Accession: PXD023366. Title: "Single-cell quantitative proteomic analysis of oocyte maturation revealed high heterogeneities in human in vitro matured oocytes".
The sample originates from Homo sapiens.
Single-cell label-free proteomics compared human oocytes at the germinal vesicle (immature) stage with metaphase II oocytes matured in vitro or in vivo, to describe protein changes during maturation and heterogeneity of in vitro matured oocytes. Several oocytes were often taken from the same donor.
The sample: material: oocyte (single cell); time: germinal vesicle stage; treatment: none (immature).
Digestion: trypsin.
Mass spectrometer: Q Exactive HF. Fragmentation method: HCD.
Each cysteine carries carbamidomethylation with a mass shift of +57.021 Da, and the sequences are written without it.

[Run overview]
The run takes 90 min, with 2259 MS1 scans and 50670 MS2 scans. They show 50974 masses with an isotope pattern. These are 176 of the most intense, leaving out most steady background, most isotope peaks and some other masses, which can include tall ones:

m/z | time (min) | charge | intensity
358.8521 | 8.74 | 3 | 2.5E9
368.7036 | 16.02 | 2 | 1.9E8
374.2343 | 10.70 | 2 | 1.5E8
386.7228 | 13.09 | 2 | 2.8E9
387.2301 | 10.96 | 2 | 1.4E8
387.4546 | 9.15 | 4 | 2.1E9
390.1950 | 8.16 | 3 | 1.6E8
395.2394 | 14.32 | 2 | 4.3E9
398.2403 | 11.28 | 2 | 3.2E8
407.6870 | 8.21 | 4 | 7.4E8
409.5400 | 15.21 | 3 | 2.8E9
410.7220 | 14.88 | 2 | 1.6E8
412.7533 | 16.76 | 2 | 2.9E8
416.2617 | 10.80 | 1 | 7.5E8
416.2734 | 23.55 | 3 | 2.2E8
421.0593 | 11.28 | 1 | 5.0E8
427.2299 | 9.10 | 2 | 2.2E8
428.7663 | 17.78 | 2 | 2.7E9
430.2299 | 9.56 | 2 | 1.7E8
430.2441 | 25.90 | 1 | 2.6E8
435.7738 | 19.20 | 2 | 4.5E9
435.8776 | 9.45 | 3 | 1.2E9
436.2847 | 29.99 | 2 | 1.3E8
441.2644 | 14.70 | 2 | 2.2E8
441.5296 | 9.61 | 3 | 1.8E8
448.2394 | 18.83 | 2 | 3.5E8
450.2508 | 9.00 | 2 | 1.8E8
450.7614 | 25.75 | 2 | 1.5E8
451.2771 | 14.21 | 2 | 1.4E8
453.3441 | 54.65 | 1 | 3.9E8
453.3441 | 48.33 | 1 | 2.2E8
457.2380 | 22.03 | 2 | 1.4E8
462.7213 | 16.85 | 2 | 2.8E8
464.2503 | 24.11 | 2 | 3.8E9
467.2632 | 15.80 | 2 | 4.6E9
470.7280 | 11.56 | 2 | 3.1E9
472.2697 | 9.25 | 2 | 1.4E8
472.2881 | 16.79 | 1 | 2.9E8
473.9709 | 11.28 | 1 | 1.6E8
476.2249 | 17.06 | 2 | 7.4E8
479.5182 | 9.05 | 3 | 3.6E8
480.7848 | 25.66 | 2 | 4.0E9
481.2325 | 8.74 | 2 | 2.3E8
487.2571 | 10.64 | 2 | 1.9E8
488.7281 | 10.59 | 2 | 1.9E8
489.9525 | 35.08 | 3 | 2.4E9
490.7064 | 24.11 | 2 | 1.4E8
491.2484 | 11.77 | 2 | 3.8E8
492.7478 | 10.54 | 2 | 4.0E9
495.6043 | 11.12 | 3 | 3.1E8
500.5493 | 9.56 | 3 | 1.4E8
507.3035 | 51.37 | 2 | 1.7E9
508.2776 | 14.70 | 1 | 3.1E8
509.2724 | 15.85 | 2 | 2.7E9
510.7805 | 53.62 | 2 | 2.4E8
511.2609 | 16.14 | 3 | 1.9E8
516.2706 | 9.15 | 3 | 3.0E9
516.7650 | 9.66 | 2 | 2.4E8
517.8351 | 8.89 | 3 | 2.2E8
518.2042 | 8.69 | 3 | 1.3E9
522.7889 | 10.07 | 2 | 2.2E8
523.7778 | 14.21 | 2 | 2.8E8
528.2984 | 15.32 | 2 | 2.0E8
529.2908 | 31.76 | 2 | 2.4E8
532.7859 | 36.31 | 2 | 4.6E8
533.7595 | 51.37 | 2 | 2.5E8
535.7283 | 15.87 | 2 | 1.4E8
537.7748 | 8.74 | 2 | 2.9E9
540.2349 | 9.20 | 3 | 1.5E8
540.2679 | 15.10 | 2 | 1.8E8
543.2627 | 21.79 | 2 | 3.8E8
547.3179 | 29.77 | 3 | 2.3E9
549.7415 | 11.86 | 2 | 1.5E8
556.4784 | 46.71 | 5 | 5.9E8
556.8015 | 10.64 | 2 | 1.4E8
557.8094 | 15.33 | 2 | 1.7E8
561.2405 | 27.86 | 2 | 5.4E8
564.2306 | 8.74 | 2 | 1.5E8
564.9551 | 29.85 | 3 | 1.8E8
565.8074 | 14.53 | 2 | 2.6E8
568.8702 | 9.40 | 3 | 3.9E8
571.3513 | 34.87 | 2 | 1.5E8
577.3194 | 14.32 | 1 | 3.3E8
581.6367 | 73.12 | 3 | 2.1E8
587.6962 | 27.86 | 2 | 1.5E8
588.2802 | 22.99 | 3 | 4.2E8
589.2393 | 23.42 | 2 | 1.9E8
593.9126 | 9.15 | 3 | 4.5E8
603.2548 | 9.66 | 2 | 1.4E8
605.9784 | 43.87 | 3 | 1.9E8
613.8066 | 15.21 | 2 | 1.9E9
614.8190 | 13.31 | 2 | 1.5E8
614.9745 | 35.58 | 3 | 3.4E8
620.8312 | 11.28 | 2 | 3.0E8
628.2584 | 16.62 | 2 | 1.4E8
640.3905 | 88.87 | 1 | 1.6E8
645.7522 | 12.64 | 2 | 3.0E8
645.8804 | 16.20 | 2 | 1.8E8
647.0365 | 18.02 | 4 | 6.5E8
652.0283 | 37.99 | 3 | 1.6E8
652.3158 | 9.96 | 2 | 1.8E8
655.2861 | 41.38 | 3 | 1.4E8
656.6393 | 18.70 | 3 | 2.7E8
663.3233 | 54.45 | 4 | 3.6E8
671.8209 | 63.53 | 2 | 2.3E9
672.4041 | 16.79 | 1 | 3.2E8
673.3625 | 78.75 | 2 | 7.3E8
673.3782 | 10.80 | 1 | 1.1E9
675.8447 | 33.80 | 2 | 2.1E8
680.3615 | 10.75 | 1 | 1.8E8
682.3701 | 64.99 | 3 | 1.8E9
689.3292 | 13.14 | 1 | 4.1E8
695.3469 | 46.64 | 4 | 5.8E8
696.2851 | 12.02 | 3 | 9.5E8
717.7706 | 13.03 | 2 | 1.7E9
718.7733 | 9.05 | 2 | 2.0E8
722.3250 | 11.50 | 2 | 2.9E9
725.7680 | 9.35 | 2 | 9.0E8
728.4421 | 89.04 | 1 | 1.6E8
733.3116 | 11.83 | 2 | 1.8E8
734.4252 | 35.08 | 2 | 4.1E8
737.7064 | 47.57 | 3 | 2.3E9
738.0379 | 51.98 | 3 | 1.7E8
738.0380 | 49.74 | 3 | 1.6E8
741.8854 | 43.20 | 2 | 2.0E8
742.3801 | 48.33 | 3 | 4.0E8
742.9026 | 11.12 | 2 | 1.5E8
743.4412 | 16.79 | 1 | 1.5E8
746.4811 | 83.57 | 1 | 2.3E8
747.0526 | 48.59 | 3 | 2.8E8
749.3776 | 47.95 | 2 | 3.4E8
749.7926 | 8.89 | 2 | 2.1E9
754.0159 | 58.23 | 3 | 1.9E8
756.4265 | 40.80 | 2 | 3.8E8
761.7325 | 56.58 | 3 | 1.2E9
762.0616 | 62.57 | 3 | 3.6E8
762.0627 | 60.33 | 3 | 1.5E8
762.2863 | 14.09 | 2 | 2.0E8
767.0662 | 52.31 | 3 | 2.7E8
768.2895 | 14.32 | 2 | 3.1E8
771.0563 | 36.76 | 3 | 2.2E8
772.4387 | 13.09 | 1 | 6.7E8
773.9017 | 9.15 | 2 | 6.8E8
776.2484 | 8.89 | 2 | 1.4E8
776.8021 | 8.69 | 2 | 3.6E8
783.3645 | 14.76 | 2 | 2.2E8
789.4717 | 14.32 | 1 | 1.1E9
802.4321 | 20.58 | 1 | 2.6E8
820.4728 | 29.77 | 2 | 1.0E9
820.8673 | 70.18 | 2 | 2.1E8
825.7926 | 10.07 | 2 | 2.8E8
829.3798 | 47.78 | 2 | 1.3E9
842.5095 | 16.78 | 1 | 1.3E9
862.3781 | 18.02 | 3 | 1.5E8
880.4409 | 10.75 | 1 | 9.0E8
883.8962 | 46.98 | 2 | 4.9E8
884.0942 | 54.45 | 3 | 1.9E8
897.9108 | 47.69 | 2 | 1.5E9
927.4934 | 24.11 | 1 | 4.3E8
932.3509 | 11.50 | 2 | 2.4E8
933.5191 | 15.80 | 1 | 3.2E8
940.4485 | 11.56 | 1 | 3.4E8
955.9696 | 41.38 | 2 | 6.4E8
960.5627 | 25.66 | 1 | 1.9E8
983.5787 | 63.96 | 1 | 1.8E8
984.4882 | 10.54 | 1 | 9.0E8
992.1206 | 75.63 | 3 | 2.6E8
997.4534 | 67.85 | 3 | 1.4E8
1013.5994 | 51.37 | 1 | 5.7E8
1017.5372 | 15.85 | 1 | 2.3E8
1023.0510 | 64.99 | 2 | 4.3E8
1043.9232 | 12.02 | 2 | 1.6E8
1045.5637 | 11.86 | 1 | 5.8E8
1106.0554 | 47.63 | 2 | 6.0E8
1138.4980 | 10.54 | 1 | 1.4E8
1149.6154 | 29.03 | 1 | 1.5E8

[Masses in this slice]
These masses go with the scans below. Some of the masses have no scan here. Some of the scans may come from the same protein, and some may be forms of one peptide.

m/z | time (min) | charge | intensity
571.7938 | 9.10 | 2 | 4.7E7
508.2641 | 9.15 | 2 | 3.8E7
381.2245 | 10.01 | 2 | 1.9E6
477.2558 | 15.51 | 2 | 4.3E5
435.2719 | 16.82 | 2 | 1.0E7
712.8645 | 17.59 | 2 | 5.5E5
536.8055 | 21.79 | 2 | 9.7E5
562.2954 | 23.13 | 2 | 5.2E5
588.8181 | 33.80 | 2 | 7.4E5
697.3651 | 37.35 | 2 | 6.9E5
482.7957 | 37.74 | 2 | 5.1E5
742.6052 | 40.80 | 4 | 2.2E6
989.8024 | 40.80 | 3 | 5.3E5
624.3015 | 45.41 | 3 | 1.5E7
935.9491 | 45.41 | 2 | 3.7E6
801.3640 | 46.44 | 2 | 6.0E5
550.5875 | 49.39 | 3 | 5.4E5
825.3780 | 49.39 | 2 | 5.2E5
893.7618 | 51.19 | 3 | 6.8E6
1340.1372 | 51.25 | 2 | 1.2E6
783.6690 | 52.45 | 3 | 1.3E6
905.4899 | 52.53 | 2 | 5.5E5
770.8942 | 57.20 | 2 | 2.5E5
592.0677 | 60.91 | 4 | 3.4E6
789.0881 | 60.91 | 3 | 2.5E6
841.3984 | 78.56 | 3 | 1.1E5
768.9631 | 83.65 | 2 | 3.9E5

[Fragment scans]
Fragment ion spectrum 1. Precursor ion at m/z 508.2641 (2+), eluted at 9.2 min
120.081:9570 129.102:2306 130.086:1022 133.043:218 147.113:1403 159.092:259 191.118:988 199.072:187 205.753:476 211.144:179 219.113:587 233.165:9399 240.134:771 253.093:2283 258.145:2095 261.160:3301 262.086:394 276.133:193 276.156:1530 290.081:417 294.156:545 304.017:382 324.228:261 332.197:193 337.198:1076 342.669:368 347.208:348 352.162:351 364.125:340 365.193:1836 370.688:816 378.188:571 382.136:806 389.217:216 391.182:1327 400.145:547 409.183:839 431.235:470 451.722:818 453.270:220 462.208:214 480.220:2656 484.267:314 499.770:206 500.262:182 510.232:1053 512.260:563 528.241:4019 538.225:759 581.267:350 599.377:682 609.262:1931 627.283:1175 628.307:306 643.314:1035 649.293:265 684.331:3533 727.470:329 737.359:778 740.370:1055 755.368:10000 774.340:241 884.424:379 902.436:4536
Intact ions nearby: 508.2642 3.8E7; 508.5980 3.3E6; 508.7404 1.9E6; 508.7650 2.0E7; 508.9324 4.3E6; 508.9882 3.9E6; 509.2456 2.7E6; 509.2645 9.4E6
Interpretation: IFAGVHDEK (very strong, 99%)
Protein: Transducin-like enhancer protein 6 (TLE6, Q9H808)
Identified fragments: imm(F) = 120.081, y1-H2O = 129.102, y1-NH3 = 130.086, y1 = 147.113, int. FA-CO = 191.118, int. FA = 219.113, a2 = 233.165, int. HD = 253.093, y2-H2O = 258.145, b2 = 261.160, int. FAG = 276.133, y2 = 276.156, int. GVH = 294.156, b3 = 332.197, y6^2+ = 342.669, int. VHD = 352.162, int. HDE-H2O = 364.125, int. AGVH = 365.193, b7^2+ = 370.688, y7^2+ = 378.188, int. HDE = 382.136, b4 = 389.217, y3 = 391.182, int. GVHD = 409.183, y8^2+ = 451.722, y4-H2O = 510.232, y4 = 528.241, y6 = 684.331, y7-H2O = 737.359, b7 = 740.370, y7 = 755.368, y8-H2O = 884.424, y8 = 902.436

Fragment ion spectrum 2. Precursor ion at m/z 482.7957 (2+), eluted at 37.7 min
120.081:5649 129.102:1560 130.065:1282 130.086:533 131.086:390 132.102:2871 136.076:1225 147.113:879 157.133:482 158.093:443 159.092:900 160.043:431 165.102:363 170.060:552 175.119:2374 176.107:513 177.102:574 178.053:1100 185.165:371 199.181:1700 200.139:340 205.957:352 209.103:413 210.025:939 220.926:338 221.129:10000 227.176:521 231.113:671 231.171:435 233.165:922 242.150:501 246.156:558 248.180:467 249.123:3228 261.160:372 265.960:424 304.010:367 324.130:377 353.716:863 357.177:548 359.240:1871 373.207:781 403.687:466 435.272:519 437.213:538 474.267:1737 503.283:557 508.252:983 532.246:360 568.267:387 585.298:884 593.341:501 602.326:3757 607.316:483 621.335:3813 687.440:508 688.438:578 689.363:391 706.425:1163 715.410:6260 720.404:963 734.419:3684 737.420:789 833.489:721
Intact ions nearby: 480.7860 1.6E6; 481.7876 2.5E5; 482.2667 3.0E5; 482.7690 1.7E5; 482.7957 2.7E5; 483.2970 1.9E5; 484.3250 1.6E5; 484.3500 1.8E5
Interpretation: ILAHGELVL (very strong, 98%)
Protein: Transducin-like enhancer protein 6 (TLE6, Q9H808)
Identified fragments: y1 = 132.102, a2 = 199.181, b2 = 227.176, y2 = 231.171, b4 = 435.272, a6 = 593.341, b6 = 621.335, a7 = 706.425, y7-H2O = 720.404, b7 = 734.419, b8 = 833.489

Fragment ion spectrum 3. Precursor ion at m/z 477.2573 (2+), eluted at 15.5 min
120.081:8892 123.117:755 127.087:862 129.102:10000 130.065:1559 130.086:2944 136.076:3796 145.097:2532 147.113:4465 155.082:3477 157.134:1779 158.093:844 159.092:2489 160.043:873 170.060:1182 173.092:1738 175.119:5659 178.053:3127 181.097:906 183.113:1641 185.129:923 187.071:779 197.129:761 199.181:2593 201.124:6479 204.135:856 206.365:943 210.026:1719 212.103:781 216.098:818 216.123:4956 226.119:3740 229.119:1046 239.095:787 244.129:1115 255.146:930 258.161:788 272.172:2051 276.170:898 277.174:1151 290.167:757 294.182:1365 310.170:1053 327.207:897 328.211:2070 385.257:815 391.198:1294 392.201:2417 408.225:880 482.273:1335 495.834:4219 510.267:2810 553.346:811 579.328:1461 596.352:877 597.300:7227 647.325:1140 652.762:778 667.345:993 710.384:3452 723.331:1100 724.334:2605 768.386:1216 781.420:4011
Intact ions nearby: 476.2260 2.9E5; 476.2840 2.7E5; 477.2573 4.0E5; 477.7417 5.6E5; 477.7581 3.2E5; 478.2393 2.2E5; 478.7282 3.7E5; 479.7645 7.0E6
Interpretation: ATAISSFTR (very strong, 99%)
Protein: Transducin-like enhancer protein 6 (TLE6, Q9H808)
Identified fragments: imm(F) = 120.081, a2 = 145.097, b2-H2O = 155.082, y1-NH3 = 158.093, b2 = 173.092, y1 = 175.119, b3-H2O = 226.119, b3 = 244.129, y2 = 276.170, y4 = 510.267, y5 = 597.300, y6 = 710.384, y7 = 781.420

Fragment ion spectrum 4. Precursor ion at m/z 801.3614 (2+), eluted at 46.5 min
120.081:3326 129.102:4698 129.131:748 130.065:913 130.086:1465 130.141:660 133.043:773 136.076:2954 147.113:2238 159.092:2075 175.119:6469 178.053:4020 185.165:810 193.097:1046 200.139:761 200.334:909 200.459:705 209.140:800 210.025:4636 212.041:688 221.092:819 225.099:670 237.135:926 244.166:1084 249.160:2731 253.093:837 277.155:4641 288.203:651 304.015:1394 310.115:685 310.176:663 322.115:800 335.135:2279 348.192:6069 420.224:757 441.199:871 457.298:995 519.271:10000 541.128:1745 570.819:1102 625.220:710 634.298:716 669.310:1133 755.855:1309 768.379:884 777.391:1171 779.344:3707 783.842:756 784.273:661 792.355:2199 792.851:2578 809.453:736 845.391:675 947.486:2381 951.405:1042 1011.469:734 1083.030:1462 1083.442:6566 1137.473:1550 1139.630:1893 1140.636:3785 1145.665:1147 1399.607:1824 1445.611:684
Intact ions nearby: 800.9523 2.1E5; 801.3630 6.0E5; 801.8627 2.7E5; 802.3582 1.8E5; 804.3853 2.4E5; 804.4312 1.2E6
Interpretation: GYNIWTGGPDACLR plus a sodium ion in place of a proton (+21.982 Da), site not determined (strong, 90%)
Protein: Transducin-like enhancer protein 6 (TLE6, Q9H808)
Identified fragments: imm(C(cam)) = 133.043, imm(Y) = 136.076, imm(W) = 159.092, y1 = 175.119, a2 = 193.097, b2 = 221.092, y2 = 288.203, b3 = 335.135, y4 = 519.271, b5 = 634.298, parent-NH3^2+ = 792.851, y9-NH3 = 951.405, b10 = 1083.442

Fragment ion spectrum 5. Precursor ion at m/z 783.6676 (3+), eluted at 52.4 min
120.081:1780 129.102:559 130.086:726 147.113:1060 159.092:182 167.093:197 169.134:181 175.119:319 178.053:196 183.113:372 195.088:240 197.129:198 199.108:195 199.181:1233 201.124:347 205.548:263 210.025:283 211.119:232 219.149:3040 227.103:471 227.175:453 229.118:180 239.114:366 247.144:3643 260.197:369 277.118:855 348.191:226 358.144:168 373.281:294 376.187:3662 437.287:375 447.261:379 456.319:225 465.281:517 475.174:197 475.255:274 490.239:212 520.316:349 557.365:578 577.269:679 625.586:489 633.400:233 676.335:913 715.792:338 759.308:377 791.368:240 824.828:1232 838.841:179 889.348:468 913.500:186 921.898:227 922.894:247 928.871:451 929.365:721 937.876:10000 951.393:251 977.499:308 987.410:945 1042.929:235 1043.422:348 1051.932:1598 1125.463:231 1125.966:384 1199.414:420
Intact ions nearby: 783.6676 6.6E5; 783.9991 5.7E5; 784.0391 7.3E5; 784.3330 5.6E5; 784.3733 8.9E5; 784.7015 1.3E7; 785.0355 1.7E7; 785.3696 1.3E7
Interpretation: unknown

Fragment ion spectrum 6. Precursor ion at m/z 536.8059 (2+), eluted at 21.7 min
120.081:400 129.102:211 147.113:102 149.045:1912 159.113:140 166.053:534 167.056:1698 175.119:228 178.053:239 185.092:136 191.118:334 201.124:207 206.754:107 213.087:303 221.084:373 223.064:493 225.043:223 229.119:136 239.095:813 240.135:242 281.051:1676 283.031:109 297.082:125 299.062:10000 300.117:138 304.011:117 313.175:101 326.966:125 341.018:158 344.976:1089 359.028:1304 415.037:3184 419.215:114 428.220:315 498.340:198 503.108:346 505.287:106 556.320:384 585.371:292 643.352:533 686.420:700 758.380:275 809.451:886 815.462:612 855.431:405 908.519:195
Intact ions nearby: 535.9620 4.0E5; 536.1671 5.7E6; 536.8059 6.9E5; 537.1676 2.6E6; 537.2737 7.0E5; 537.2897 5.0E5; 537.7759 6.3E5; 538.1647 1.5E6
Interpretation: ASVETSPLLR (strong, 90%)
Protein: Diphosphomevalonate decarboxylase (MVD, P53602)
Identified fragments: y1 = 175.119, b3-H2O = 240.135, y4 = 498.340, y5 = 585.371, y6 = 686.420, y7 = 815.462
Apparently also in the isolation window: AFPDSPGLNR/2 at m/z 537.27, with y5 = 556.320, y6 = 643.352, y7 = 758.380, y8 = 855.431

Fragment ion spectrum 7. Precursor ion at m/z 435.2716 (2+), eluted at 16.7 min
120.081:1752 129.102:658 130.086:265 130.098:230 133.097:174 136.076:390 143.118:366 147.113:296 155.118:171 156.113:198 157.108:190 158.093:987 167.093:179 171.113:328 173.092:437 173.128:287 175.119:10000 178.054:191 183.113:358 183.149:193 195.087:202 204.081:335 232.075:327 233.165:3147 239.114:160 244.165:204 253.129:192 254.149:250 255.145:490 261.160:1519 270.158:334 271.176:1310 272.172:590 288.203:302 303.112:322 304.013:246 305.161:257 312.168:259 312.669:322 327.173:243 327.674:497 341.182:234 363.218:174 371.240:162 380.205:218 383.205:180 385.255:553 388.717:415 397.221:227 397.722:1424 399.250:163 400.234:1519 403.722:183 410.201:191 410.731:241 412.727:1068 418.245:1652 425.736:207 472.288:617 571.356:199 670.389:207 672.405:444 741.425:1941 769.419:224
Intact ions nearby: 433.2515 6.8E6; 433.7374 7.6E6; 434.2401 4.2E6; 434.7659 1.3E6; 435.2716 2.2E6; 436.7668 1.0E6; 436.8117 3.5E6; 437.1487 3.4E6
Interpretation: AKRPELR (weak, 40%); or KARLEPR (very weak, 15%)
The fragments do not clearly separate these candidates.
Identified fragments (top candidate): y1-H2O = 157.108, y1-NH3 = 158.093, y1 = 175.119, b2-NH3 = 183.113, y2-NH3 = 271.176, y2 = 288.203, int. RPE = 383.205, y5 = 670.389

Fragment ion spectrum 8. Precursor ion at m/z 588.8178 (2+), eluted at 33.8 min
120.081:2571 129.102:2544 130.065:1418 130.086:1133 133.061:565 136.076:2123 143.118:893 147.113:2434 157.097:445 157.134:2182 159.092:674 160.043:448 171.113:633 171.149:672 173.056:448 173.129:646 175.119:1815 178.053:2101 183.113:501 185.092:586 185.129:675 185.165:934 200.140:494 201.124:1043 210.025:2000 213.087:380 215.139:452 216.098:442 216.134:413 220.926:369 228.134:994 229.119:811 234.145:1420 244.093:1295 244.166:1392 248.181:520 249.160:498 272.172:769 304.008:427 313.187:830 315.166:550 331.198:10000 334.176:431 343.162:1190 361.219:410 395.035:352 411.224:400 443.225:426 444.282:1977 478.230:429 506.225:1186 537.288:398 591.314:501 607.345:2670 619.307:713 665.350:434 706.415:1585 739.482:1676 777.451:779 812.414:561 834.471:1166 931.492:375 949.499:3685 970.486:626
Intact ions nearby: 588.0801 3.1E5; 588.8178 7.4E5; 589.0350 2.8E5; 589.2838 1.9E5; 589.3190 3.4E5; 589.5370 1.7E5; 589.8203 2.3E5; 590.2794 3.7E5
Interpretation: GGLN[Deamidated]GAVYLPSK (very strong, 99%)
Protein: Caprin-2 (CAPRIN2, Q6IMN6)
Identified fragments: y1-H2O = 129.102, y1-NH3 = 130.086, imm(Y) = 136.076, int. GL-CO = 143.118, y1 = 147.113, int. PS-CO = 157.097, int. GL = 171.113, int. N[Deamidated]G = 173.056, int. PS = 185.092, a3 = 200.140, int. LN[Deamidated]-CO = 201.124, y2-H2O = 216.134, b3 = 228.134, int. LN[Deamidated] = 229.119, y2 = 234.145, int. N[Deamidated]GA = 244.093, y3-H2O = 313.187, a4 = 315.166, y3 = 331.198, int. AVY = 334.176, b4 = 343.162, y4 = 444.282, y5 = 607.345, y6 = 706.415, y7 = 777.451, y8 = 834.471, y9-H2O = 931.492, y9 = 949.499

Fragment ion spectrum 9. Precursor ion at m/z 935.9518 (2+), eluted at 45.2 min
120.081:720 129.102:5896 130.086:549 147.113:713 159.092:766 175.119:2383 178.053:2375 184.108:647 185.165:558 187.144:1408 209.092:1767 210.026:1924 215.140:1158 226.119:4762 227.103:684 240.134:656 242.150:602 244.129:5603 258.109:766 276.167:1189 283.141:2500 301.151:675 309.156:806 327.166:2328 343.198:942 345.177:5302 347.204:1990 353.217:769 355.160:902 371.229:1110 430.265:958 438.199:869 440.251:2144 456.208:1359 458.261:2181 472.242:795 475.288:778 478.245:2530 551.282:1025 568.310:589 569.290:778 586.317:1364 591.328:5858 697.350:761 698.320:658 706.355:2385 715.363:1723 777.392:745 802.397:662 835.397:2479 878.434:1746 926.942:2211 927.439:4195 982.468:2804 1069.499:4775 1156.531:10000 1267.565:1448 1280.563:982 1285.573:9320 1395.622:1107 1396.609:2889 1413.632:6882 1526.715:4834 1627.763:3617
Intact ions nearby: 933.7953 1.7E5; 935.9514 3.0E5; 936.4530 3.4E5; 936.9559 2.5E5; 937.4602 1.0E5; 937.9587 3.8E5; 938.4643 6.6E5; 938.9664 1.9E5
Interpretation: DKTLQESSFEDIMATR (very strong, 99%)
Protein: Transducin-like enhancer protein 6 (TLE6, Q9H808)
Identified fragments: imm(F) = 120.081, y1 = 175.119, int. TL-CO = 187.144, int. TL = 215.140, b2-H2O = 226.119, b2-NH3 = 227.103, int. LQ = 242.150, b2 = 244.129, int. QE = 258.109, y2 = 276.167, b3-H2O = 327.166, int. TLQ = 343.198, b3 = 345.177, y3 = 347.204, a4 = 430.265, b4-H2O = 440.251, b4 = 458.261, int. TLQE = 472.242, y4 = 478.245, b5-H2O = 568.310, b5-NH3 = 569.290, b5 = 586.317, y5 = 591.328, b6-H2O = 697.350, y12-H2O^2+ = 698.320, y6 = 706.355, b6 = 715.363, b7 = 802.397, y7 = 835.397, y15^2+ = 878.434, parent-H2O^2+ = 926.942, parent-NH3^2+ = 927.439, y8 = 982.468, y9 = 1069.499, y10 = 1156.531, y11-H2O = 1267.565, b11 = 1280.563, y11 = 1285.573, y12-H2O = 1395.622, y12-NH3 = 1396.609, y12 = 1413.632, y13 = 1526.715, y14 = 1627.763

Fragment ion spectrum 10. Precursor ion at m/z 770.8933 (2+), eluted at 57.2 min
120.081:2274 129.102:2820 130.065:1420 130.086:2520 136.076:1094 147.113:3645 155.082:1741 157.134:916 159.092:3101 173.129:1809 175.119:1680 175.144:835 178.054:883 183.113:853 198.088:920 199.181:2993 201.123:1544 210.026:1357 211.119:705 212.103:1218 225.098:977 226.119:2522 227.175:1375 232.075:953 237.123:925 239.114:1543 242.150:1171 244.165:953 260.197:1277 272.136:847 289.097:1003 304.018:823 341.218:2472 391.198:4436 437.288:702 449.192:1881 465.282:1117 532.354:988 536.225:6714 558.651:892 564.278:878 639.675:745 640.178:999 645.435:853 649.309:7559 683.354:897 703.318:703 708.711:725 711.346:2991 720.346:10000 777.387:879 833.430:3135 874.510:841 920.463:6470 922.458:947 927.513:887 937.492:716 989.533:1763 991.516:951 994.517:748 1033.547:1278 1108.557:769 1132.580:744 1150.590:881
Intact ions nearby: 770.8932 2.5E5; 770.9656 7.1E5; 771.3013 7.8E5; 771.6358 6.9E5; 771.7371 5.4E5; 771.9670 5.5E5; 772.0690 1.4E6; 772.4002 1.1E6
Interpretation: FPESHLPIQTPGAF (weak, 50%)
Protein: Transducin-like enhancer protein 6 (TLE6, Q9H808), if the peptide is right
Identified fragments: imm(F) = 120.081, y2 = 237.123, y4 = 391.198, a6 = 683.354, b6 = 711.346, b10-H2O = 1132.580, b10 = 1150.590

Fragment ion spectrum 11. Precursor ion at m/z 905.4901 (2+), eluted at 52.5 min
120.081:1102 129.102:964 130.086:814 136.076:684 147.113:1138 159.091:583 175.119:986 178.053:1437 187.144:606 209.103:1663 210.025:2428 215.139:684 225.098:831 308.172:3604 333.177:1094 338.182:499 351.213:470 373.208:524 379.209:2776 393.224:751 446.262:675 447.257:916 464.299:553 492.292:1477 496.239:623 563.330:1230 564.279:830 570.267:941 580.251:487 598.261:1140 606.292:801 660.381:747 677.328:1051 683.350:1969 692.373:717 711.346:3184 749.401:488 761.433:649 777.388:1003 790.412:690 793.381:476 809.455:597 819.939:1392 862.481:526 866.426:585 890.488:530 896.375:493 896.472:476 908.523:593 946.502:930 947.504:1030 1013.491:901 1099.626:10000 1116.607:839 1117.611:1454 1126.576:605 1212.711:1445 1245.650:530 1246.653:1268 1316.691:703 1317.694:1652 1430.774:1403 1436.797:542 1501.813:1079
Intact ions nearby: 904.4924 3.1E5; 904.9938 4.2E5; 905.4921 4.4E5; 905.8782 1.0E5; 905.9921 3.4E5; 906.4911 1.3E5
Interpretation: FPESHLPIQTPGAFLR (strong, 90%)
Protein: Transducin-like enhancer protein 6 (TLE6, Q9H808)
Identified fragments: imm(F) = 120.081, y1 = 175.119, int. SHL = 338.182, y5 = 563.330, int. PESHL = 564.279, a5 = 570.267, b5-H2O = 580.251, b5 = 598.261, y6 = 660.381, a6 = 683.350, b6 = 711.346, y7 = 761.433, y10 = 1099.626, y11 = 1212.711, y13 = 1436.797

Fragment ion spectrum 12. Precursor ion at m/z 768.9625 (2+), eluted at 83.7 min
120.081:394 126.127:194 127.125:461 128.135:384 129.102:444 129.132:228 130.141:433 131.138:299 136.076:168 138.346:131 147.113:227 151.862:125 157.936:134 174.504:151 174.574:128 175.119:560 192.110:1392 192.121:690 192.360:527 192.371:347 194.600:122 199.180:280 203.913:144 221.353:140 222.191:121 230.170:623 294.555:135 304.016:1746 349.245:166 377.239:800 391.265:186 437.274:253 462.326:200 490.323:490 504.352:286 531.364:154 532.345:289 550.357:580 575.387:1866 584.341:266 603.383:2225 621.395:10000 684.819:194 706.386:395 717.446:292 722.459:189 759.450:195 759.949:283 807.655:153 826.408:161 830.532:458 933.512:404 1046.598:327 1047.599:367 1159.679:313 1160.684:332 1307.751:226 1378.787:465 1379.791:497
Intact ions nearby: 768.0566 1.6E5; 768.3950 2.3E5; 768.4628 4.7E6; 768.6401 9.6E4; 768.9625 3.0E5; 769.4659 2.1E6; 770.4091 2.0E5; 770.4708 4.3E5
Interpretation: unidentified

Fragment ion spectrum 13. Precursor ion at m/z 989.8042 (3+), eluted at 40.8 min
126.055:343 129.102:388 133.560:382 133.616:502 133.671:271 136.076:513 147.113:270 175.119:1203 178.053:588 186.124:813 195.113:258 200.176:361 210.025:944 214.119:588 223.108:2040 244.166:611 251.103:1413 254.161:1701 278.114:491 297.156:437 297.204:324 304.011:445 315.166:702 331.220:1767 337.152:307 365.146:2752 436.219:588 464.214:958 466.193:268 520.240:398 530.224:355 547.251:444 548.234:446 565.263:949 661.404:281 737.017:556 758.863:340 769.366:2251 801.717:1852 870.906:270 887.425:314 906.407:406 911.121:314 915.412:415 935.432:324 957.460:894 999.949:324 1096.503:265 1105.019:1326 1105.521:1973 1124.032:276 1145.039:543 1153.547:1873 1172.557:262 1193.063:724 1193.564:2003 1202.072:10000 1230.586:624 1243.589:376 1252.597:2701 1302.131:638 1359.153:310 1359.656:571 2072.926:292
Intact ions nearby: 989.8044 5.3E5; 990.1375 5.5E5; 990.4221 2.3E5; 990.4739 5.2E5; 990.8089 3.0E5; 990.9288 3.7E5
Interpretation: SYNVTPPPIEESHPYYQEIYNDRR (very strong, 99%)
Protein: Bisphosphoglycerate mutase (BPGM, P07738)
Identified fragments: imm(Y) = 136.076, y1 = 175.119, int. NV-CO = 186.124, int. PP = 195.113, int. NV = 214.119, a2 = 223.108, b2 = 251.103, int. YN = 278.114, int. NVT-H2O = 297.156, int. NVT = 315.166, y2 = 331.220, a3 = 337.152, b3 = 365.146, a4 = 436.219, b4 = 464.214, int. EIYN = 520.240, b5-H2O = 547.251, b5-NH3 = 548.234, b5 = 565.263, y11^2+ = 758.863, y13^2+ = 870.906, y14^2+ = 935.432, y15^2+ = 999.949, y17-NH3^2+ = 1096.503, y17^2+ = 1105.019, y17^2+ iso1 = 1105.521, y18-NH3^2+ = 1145.039, y18^2+ = 1153.547, y19-H2O^2+ = 1193.063, y19-NH3^2+ = 1193.564, y19^2+ = 1202.072, y20-H2O^2+ = 1243.589, y20^2+ = 1252.597, y21^2+ = 1302.131, y22^2+ = 1359.153, y22^2+ iso1 = 1359.656

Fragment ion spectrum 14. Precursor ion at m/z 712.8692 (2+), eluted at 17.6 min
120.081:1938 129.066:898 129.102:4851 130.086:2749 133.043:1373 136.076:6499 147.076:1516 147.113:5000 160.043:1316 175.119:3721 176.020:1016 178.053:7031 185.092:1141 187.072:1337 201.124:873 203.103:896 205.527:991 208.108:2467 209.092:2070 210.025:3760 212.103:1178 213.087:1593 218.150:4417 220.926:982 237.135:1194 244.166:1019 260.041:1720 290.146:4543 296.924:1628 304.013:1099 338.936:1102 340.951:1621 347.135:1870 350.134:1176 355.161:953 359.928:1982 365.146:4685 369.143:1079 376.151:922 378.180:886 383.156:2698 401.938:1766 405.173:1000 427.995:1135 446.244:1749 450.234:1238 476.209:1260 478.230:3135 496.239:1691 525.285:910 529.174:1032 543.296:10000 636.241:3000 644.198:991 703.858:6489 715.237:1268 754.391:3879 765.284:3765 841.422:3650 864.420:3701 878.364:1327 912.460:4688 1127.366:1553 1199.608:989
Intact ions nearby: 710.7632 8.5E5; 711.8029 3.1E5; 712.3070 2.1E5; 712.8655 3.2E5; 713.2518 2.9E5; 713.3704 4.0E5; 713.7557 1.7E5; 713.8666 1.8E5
Interpretation: QPSSLASPNPPMAK (very strong, 99%)
Protein: Caprin-2 (CAPRIN2, Q6IMN6)
Identified fragments: y1-H2O = 129.102, y1-NH3 = 130.086, y1 = 147.113, y2-NH3 = 201.124, b2-H2O = 208.108, b2-NH3 = 209.092, y2 = 218.150, b4-NH3 = 383.156, y4 = 446.244, b5-NH3 = 496.239, y5 = 543.296, parent-H2O^2+ = 703.858, y7 = 754.391, y8 = 841.422, b9-H2O = 864.420, y9 = 912.460, y12 = 1199.608

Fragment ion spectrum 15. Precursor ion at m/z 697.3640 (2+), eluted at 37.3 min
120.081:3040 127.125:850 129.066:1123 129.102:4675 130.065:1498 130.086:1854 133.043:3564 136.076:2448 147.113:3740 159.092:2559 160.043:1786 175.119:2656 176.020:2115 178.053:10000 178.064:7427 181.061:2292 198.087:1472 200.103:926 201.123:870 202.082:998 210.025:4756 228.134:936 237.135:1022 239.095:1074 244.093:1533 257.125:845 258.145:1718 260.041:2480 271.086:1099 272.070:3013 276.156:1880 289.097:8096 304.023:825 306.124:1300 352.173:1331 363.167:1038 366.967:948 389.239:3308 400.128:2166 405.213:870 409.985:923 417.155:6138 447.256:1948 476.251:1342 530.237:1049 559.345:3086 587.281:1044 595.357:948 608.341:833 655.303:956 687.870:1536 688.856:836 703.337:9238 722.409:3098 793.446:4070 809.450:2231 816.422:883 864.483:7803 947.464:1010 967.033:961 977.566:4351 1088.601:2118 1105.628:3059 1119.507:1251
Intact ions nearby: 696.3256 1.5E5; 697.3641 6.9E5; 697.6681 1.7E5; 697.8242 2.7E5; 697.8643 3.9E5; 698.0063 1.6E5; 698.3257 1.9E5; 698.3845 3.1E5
Interpretation: CQQLAAYGILEK (very strong, 99%)
Protein: COP9 signalosome complex subunit 4 (COPS4, Q9BT78)
Identified fragments: y1-H2O = 129.102, y1-NH3 = 130.086, a1 = 133.043, imm(Y) = 136.076, y1 = 147.113, int. QQ = 257.125, y2-H2O = 258.145, b2-H2O = 271.086, b2-NH3 = 272.070, y2 = 276.156, b2 = 289.097, int. AAYG = 363.167, y3 = 389.239, b3-NH3 = 400.128, int. AYGI = 405.213, b3 = 417.155, b4 = 530.237, y5 = 559.345, y11-H2O^2+ = 608.341, y6 = 722.409, y7 = 793.446, y8 = 864.483, y9 = 977.566, y10-NH3 = 1088.601, y10 = 1105.628

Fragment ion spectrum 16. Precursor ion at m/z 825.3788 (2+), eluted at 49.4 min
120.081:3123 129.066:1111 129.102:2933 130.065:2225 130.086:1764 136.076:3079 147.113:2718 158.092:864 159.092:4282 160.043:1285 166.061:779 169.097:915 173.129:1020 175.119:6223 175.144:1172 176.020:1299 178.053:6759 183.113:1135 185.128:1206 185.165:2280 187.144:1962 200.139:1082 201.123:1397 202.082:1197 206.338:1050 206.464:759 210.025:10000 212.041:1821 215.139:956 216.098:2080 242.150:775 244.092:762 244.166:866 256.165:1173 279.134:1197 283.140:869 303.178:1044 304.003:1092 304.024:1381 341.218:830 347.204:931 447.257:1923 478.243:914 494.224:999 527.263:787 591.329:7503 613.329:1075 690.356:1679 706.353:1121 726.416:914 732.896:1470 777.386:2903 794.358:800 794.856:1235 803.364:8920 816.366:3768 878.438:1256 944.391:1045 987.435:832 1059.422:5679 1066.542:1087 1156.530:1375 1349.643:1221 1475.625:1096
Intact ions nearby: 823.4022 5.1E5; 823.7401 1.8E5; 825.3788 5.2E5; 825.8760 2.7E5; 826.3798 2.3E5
Against scan 9, this peptide measures about 221.15 Da lighter. Shared peaks include that scan's y1, y3, y4, y5, y6 and y10. Moved by the same mass: scan 9's b6 to 494.224 (b4 here), b11 to 1059.422 (b9 here).
Interpretation: TLQESSFEDIMATR + a sodium ion in place of a proton (+21.982 Da) (site open) (strong, 90%)
Protein: Transducin-like enhancer protein 6 (TLE6, Q9H808)
Identified fragments: imm(F) = 120.081, y1-NH3 = 158.092, y1 = 175.119, a2 = 187.144, b2 = 215.139, y3 = 347.204, y4 = 478.243, b4 = 494.224, y5 = 591.329, y6 = 706.353, parent-H2O^2+ = 816.366, b8 = 944.391, b9 = 1059.422, y10 = 1156.530, b13 = 1475.625

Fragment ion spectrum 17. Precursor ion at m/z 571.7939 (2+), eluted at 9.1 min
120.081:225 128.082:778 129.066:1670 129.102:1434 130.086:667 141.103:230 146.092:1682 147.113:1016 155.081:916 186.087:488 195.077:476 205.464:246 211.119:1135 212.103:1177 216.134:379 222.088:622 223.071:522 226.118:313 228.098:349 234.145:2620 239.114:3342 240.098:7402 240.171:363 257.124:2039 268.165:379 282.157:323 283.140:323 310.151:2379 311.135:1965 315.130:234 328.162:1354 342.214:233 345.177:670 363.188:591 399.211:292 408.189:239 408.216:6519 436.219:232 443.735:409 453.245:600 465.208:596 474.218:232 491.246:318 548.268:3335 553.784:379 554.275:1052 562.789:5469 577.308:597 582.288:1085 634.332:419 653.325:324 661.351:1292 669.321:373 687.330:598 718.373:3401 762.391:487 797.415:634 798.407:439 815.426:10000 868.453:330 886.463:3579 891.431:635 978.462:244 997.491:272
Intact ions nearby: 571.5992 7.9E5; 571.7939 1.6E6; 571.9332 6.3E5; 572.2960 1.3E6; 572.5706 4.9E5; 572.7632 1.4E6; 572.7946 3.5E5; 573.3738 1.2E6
Interpretation: QQAPGLGQESK (very strong, 99%)
Protein: Transducin-like enhancer protein 6 (TLE6, Q9H808)
Identified fragments: y1-H2O = 129.102, y1-NH3 = 130.086, y1 = 147.113, int. PG = 155.081, int. GQ = 186.087, y2-H2O = 216.134, int. APG = 226.118, y2 = 234.145, b2-H2O = 239.114, b2-NH3 = 240.098, b2 = 257.124, int. PGL = 268.165, b3-H2O = 310.151, b3-NH3 = 311.135, int. GQE = 315.130, b3 = 328.162, y3-H2O = 345.177, y3 = 363.188, y8-H2O^2+ = 399.211, b4-NH3 = 408.189, y8^2+ = 408.216, y9^2+ = 443.735, int. PGLGQ = 453.245, b5-NH3 = 465.208, y4-NH3 = 474.218, y4 = 491.246, y5 = 548.268, parent-H2O^2+ = 562.789, b6-H2O = 577.308, int. PGLGQE = 582.288, b7-H2O = 634.332, y6 = 661.351, y7 = 718.373, b8-H2O = 762.391, y8-H2O = 797.415, y8 = 815.426, y9-H2O = 868.453, y9 = 886.463, b9-H2O = 891.431, b10-H2O = 978.462, y10-NH3 = 997.491

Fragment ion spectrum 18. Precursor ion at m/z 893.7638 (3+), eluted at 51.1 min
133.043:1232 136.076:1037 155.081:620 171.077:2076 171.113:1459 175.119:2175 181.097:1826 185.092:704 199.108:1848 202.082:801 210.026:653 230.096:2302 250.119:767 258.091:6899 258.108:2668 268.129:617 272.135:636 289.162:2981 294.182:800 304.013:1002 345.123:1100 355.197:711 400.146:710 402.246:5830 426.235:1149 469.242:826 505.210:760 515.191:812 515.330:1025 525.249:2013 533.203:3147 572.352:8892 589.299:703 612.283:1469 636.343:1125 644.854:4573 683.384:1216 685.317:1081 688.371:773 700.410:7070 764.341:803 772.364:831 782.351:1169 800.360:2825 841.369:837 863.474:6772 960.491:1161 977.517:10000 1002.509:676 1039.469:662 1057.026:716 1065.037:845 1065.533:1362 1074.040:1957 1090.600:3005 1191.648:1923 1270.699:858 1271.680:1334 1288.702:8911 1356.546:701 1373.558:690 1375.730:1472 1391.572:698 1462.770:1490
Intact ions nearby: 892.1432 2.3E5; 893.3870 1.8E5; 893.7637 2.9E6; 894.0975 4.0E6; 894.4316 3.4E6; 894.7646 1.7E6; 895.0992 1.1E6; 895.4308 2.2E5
Interpretation: STSPCPGISNSESSPTLNYQGILNR (very strong, 99%)
Protein: Transducin-like enhancer protein 6 (TLE6, Q9H808)
Identified fragments: imm(C(cam)) = 133.043, imm(Y) = 136.076, int. PG = 155.081, b2-H2O = 171.077, int. GI = 171.113, y1 = 175.119, int. PT-H2O = 181.097, int. SP = 185.092, int. PT = 199.108, int. SN = 202.082, int. PC-CO = 230.096, int. PC = 258.091, b3-H2O = 258.108, y2-NH3 = 272.135, y2 = 289.162, int. SPC = 345.123, int. PGIS = 355.197, y3 = 402.246, int. PTLN = 426.235, int. PGISN = 469.242, a5 = 505.210, b5-H2O = 515.191, y4 = 515.330, int. PCPGI = 525.249, b5 = 533.203, y5 = 572.352, int. PTLNY = 589.299, int. PCPGIS = 612.283, y11-NH3^2+ = 636.343, y11^2+ = 644.854, y6-NH3 = 683.384, y12^2+ = 688.371, y6 = 700.410, a8 = 772.364, b8-H2O = 782.351, b8 = 800.360, y7 = 863.474, y8-NH3 = 960.491, y8 = 977.517, y20-H2O^2+ = 1065.037, y20-NH3^2+ = 1065.533, y20^2+ = 1074.040, y9 = 1090.600, y10 = 1191.648, y11-H2O = 1270.699, y11-NH3 = 1271.680, y11 = 1288.702, b14-H2O = 1373.558, y12 = 1375.730, b14 = 1391.572, y13 = 1462.770

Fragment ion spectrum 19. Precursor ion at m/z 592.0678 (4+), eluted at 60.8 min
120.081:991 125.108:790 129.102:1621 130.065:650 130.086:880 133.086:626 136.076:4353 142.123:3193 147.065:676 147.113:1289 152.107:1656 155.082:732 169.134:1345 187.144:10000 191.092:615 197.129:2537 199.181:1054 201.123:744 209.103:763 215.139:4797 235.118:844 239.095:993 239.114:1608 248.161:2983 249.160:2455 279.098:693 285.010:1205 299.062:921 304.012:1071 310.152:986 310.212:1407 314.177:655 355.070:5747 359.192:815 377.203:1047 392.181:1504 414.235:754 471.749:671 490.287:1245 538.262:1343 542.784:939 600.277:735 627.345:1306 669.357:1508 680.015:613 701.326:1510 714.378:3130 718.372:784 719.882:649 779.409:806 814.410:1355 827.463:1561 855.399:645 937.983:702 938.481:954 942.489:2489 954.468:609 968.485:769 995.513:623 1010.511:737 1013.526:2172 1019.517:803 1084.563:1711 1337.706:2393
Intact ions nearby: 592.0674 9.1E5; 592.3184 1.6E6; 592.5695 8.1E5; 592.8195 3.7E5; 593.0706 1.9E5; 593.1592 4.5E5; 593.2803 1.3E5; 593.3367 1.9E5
Interpretation: LTLYDIAHTPGVAADLSHIETK (very strong, 99%)
Protein: Malate dehydrogenase, mitochondrial (MDH2, P40926)
Identified fragments: y1-H2O = 129.102, y1-NH3 = 130.086, imm(Y) = 136.076, y1 = 147.113, int. PG = 155.082, a2 = 187.144, b2-H2O = 197.129, int. LS = 201.123, int. AH = 209.103, b2 = 215.139, int. HT = 239.114, y2 = 248.161, int. YD = 279.098, int. AHT = 310.152, b3-H2O = 310.212, y5^2+ = 314.177, y3-H2O = 359.192, y3 = 377.203, int. LYD = 392.181, y7^2+ = 414.235, y8^2+ = 471.749, y4 = 490.287, y10^2+ = 542.784, y5 = 627.345, y13^2+ = 669.357, y19^3+ = 680.015, y6 = 714.378, y14^2+ = 719.882, y15-H2O^2+ = 779.409, y7 = 827.463, y18^2+ = 937.983, b18^2+ = 938.481, y8 = 942.489, y9-H2O = 995.513, y9 = 1013.526, y19^2+ = 1019.517, y10 = 1084.563, y13 = 1337.706

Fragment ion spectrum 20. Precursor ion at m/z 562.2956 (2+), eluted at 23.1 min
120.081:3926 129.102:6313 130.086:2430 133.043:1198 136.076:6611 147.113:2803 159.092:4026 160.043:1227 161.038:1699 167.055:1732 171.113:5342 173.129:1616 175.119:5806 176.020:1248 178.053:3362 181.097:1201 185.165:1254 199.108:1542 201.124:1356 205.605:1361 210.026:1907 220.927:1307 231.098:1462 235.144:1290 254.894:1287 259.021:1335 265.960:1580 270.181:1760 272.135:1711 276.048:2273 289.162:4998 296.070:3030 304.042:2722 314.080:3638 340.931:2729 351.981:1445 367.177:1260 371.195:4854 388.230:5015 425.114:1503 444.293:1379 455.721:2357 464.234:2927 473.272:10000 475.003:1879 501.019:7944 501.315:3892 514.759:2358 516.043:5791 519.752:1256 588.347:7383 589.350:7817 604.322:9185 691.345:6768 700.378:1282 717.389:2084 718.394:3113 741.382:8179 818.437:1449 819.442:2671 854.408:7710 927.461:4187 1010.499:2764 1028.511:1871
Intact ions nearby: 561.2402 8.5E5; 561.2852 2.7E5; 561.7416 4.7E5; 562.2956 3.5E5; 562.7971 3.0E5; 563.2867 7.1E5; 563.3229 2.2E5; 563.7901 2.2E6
Interpretation: LGVYSMPAGTK (very strong, 99%)
Protein: Transducin-like enhancer protein 6 (TLE6, Q9H808)
Identified fragments: y1-H2O = 129.102, y1-NH3 = 130.086, imm(Y) = 136.076, y1 = 147.113, b2 = 171.113, b3 = 270.181, y5 = 473.272, y7 = 691.345, y8 = 854.408, y10 = 1010.499

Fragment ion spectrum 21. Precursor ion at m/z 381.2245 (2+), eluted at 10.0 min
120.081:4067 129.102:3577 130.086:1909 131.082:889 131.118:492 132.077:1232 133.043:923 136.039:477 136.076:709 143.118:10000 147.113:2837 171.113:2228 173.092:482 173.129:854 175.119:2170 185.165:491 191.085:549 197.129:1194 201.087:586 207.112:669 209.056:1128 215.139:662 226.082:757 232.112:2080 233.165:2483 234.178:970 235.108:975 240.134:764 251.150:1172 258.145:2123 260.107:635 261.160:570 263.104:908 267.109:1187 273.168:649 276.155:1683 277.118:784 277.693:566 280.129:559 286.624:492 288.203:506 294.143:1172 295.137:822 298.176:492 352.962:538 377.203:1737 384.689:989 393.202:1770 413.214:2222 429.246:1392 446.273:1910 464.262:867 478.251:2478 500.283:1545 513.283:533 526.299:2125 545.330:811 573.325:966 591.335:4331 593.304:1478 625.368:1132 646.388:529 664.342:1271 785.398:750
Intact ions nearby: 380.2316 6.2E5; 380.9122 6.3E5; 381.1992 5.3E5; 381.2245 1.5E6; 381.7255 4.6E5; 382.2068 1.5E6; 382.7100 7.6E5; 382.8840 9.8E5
Interpretation: GILTTEK (very strong, 99%)
Protein: Golgi phosphoprotein 3-like (GOLPH3L, Q9H4A5)
Identified fragments: y1-H2O = 129.102, y1-NH3 = 130.086, a2 = 143.118, y1 = 147.113, b2 = 171.113, y2-H2O = 258.145, y2 = 276.155, y3 = 377.203, y4 = 478.251, y5-H2O = 573.325, y5 = 591.335

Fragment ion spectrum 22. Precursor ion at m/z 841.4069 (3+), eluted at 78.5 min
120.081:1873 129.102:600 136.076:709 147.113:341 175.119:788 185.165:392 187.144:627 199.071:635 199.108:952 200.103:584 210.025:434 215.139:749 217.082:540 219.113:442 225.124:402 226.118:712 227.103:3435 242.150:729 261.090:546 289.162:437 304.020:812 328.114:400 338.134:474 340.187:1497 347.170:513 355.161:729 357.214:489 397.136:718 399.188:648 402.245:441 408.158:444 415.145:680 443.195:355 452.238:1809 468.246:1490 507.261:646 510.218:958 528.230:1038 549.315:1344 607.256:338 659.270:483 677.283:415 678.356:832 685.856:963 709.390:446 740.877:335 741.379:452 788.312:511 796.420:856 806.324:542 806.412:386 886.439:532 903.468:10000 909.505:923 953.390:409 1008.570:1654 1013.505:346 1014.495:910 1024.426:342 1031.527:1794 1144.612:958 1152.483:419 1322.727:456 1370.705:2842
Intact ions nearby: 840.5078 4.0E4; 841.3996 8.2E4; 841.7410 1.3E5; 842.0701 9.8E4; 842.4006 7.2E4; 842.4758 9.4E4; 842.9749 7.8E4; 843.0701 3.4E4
Interpretation: ESESLMEFAQPEIQPQEFLNR (very strong, 99%)
Protein: Caprin-2 (CAPRIN2, Q6IMN6)
Identified fragments: imm(F) = 120.081, y1 = 175.119, b2-H2O = 199.071, int. PE-CO = 199.108, int. AQ = 200.103, b2 = 217.082, int. FA = 219.113, int. QP = 226.118, int. PE = 227.103, int. IQ = 242.150, int. ME = 261.090, y2 = 289.162, b3-H2O = 328.114, int. PEI = 340.187, int. FAQ = 347.170, int. QPE = 355.161, y3 = 402.245, int. MEF = 408.158, b4-H2O = 415.145, y7^2+ = 452.238, int. QPEI = 468.246, y8-H2O^2+ = 507.261, b5-H2O = 528.230, y4 = 549.315, b6-H2O = 659.270, b6 = 677.283, y5 = 678.356, y11^2+ = 685.856, y12-H2O^2+ = 740.877, y12-NH3^2+ = 741.379, b7-H2O = 788.312, b7 = 806.324, y6 = 806.412, y7-NH3 = 886.439, y7 = 903.468, b8 = 953.390, y8-NH3 = 1014.495, b9 = 1024.426, y8 = 1031.527, y9 = 1144.612, b10 = 1152.483, y11 = 1370.705

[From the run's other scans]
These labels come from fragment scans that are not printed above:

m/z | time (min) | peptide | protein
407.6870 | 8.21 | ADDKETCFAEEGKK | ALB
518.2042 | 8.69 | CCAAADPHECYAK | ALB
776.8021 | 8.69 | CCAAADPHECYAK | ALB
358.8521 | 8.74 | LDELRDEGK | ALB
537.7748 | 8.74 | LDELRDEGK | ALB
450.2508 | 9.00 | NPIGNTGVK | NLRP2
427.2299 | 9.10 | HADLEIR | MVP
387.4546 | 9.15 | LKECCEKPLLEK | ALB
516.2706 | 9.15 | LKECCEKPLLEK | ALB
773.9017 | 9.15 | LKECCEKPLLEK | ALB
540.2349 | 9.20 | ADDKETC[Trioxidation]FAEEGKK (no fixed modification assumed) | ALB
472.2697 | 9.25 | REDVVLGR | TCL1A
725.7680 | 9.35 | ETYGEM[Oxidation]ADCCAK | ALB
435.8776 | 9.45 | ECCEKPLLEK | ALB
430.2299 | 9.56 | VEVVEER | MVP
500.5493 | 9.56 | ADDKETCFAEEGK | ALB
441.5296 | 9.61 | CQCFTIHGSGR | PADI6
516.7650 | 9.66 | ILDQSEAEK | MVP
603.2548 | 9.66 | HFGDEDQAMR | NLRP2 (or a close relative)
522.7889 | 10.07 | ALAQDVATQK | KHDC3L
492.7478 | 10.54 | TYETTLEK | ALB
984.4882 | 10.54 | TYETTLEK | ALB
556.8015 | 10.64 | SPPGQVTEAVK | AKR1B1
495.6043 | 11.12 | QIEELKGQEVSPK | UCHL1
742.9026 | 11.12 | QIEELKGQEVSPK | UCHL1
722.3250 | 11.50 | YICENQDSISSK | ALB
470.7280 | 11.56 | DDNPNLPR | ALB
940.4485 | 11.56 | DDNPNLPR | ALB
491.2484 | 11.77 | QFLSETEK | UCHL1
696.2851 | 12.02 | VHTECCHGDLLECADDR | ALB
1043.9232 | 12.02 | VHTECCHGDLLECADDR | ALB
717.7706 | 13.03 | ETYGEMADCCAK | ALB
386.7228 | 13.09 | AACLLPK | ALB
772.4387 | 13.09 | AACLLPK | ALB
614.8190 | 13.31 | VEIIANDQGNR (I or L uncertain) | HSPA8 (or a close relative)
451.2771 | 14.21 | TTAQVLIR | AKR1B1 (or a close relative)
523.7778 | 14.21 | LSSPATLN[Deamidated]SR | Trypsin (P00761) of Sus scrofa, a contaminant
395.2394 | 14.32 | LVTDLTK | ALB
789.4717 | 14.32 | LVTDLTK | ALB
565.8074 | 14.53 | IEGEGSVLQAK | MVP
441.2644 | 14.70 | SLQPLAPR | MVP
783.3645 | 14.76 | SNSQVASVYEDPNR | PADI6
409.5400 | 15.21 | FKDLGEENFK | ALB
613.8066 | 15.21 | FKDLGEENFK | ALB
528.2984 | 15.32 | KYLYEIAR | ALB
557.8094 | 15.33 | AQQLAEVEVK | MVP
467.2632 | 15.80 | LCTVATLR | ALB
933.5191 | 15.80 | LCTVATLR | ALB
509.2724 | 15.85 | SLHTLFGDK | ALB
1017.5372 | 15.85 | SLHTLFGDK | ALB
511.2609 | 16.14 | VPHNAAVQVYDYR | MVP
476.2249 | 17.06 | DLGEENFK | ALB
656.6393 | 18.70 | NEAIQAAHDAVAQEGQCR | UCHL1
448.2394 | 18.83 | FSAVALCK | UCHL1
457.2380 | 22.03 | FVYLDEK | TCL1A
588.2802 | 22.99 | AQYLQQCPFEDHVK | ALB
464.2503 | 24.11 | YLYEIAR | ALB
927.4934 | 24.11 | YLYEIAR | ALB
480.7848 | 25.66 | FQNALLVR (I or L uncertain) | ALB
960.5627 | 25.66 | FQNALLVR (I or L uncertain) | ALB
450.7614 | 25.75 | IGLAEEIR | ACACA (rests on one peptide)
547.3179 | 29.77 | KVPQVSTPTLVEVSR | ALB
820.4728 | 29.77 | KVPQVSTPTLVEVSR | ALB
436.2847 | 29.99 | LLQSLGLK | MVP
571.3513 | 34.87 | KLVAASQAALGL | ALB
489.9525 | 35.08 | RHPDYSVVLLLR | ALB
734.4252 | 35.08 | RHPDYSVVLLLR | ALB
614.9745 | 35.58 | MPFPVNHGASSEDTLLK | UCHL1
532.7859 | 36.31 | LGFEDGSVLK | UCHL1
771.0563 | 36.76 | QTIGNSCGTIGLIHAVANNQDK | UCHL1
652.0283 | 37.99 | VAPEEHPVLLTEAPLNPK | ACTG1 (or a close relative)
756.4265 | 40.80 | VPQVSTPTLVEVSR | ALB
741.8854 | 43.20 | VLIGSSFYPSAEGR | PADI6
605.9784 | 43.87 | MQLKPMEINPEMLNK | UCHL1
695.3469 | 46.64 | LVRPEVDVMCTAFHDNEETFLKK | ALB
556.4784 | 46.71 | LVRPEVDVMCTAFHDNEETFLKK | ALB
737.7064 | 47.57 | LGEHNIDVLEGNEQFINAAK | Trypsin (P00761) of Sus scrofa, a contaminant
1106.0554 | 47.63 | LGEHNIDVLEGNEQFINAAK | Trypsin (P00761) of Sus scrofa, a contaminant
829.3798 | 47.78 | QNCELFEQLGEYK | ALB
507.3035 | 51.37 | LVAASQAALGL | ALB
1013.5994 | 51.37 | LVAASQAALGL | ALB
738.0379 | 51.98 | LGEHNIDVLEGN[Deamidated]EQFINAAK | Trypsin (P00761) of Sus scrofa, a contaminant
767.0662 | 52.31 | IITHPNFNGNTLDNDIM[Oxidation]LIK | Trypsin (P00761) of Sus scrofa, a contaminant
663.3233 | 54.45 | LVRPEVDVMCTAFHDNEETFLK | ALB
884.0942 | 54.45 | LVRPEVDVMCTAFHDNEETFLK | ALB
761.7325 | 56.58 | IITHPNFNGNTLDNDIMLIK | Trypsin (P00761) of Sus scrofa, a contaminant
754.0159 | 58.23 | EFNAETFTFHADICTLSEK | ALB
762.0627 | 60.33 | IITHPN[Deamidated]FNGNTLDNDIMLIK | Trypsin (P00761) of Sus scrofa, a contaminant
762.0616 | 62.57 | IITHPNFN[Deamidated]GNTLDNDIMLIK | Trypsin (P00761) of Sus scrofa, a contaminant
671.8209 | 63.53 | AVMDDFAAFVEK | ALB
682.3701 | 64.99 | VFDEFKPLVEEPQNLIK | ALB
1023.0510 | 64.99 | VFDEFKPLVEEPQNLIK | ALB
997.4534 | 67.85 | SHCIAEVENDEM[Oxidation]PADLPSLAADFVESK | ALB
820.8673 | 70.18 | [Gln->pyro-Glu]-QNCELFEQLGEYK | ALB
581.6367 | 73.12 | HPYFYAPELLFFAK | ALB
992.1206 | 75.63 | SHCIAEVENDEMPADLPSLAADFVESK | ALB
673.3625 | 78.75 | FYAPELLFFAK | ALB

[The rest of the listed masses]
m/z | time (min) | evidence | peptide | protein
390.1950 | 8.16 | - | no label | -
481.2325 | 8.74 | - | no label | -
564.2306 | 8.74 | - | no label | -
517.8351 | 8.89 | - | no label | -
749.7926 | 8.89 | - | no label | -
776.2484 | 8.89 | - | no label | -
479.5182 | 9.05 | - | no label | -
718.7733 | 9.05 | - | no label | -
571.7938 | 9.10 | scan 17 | QQAPGLGQESK | TLE6
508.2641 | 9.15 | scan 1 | IFAGVHDEK | TLE6
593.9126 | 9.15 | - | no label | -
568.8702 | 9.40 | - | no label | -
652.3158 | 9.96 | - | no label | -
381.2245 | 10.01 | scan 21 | GILTTEK | GOLPH3L
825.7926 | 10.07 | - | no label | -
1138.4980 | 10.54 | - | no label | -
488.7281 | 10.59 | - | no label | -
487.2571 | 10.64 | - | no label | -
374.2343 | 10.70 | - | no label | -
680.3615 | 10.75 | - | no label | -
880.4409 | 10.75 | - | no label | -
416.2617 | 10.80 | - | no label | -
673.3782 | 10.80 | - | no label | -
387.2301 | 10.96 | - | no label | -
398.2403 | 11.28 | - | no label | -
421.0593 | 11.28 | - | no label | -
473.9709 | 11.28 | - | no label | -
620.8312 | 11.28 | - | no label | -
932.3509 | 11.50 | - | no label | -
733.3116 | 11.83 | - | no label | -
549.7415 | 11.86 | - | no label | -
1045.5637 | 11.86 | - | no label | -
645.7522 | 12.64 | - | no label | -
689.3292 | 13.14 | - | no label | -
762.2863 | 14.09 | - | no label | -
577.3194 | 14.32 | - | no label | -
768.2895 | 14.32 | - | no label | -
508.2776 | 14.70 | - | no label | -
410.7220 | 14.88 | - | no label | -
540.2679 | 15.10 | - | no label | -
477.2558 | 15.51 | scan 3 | ATAISSFTR | TLE6
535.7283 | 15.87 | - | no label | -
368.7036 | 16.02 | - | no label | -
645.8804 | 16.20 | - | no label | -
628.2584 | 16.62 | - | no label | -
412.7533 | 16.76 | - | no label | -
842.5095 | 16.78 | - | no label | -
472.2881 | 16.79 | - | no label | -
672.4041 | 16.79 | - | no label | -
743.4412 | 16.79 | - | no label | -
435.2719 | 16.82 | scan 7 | AKRPELR (only a guess) | -
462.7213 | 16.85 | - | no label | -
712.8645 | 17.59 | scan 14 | QPSSLASPNPPMAK | CAPRIN2
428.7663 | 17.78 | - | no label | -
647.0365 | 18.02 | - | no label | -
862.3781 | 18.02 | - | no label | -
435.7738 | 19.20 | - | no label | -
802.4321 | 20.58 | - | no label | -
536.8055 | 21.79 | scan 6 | ASVETSPLLR | MVD
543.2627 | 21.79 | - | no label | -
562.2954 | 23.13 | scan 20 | LGVYSMPAGTK | TLE6
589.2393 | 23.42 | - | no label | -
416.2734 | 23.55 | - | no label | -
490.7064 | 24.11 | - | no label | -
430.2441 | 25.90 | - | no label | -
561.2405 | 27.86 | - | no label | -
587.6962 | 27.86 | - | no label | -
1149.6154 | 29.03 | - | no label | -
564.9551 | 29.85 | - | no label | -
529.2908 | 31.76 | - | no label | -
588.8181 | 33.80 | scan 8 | GGLN[Deamidated]GAVYLPSK | CAPRIN2
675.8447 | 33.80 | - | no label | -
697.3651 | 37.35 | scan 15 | CQQLAAYGILEK | COPS4
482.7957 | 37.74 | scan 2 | ILAHGELVL | TLE6
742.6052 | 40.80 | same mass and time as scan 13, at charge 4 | SYNVTPPPIEESHPYYQEIYNDRR | BPGM
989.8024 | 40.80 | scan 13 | SYNVTPPPIEESHPYYQEIYNDRR | BPGM
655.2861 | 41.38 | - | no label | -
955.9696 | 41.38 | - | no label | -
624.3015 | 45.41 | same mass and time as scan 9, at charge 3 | DKTLQESSFEDIMATR | TLE6
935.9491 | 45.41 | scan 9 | DKTLQESSFEDIMATR | TLE6
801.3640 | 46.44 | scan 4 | GYNIWTGGPDACLR + a sodium ion in place of a proton (+21.982 Da) (site open) | TLE6
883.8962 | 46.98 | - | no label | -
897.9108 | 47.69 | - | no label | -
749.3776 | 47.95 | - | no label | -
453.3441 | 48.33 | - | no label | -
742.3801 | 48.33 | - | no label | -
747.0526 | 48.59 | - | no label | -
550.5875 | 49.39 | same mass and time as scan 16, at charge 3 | TLQESSFEDIMATR with a sodium ion in place of a proton (+21.982 Da) (unlocalised) | TLE6
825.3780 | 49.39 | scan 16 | TLQESSFEDIMATR with a sodium ion in place of a proton (+21.982 Da) (unlocalised) | TLE6
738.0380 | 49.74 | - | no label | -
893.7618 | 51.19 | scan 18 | STSPCPGISNSESSPTLNYQGILNR | TLE6
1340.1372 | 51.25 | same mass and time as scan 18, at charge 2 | STSPCPGISNSESSPTLNYQGILNR | TLE6
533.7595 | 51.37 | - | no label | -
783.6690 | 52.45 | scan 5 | no label | -
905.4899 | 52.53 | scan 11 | FPESHLPIQTPGAFLR | TLE6
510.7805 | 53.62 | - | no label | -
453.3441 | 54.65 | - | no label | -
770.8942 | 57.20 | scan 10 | FPESHLPIQTPGAF (only a guess) | TLE6, if the peptide is right
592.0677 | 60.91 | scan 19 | LTLYDIAHTPGVAADLSHIETK | MDH2
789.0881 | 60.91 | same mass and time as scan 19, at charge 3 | LTLYDIAHTPGVAADLSHIETK | MDH2
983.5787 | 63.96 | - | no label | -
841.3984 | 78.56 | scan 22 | ESESLMEFAQPEIQPQEFLNR | CAPRIN2
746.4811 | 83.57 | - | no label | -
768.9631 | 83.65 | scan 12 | no label | -
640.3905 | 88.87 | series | likely a PEG-type polymer or detergent, one of a series with steps of C2H4O | -
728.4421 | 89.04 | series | likely a PEG-type polymer or detergent, one of a series with steps of C2H4O | -

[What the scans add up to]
- Scans 1, 2, 3, 4, 9, 11, 16, 17, 18 and 20: 10 peptides of Transducin-like enhancer protein 6 (TLE6, Q9H808). These scans cover residues 15-39, 112-127, 166-174, 181-191, 282-299, 323-338, 431-444 and 525-535 of its 572 residues. Scan 10 may belong here too.
- Scans 8, 14 and 22: 3 peptides of Caprin-2 (CAPRIN2, Q6IMN6). These scans cover residues 238-249, 352-372 and 724-737 of its 1127 residues.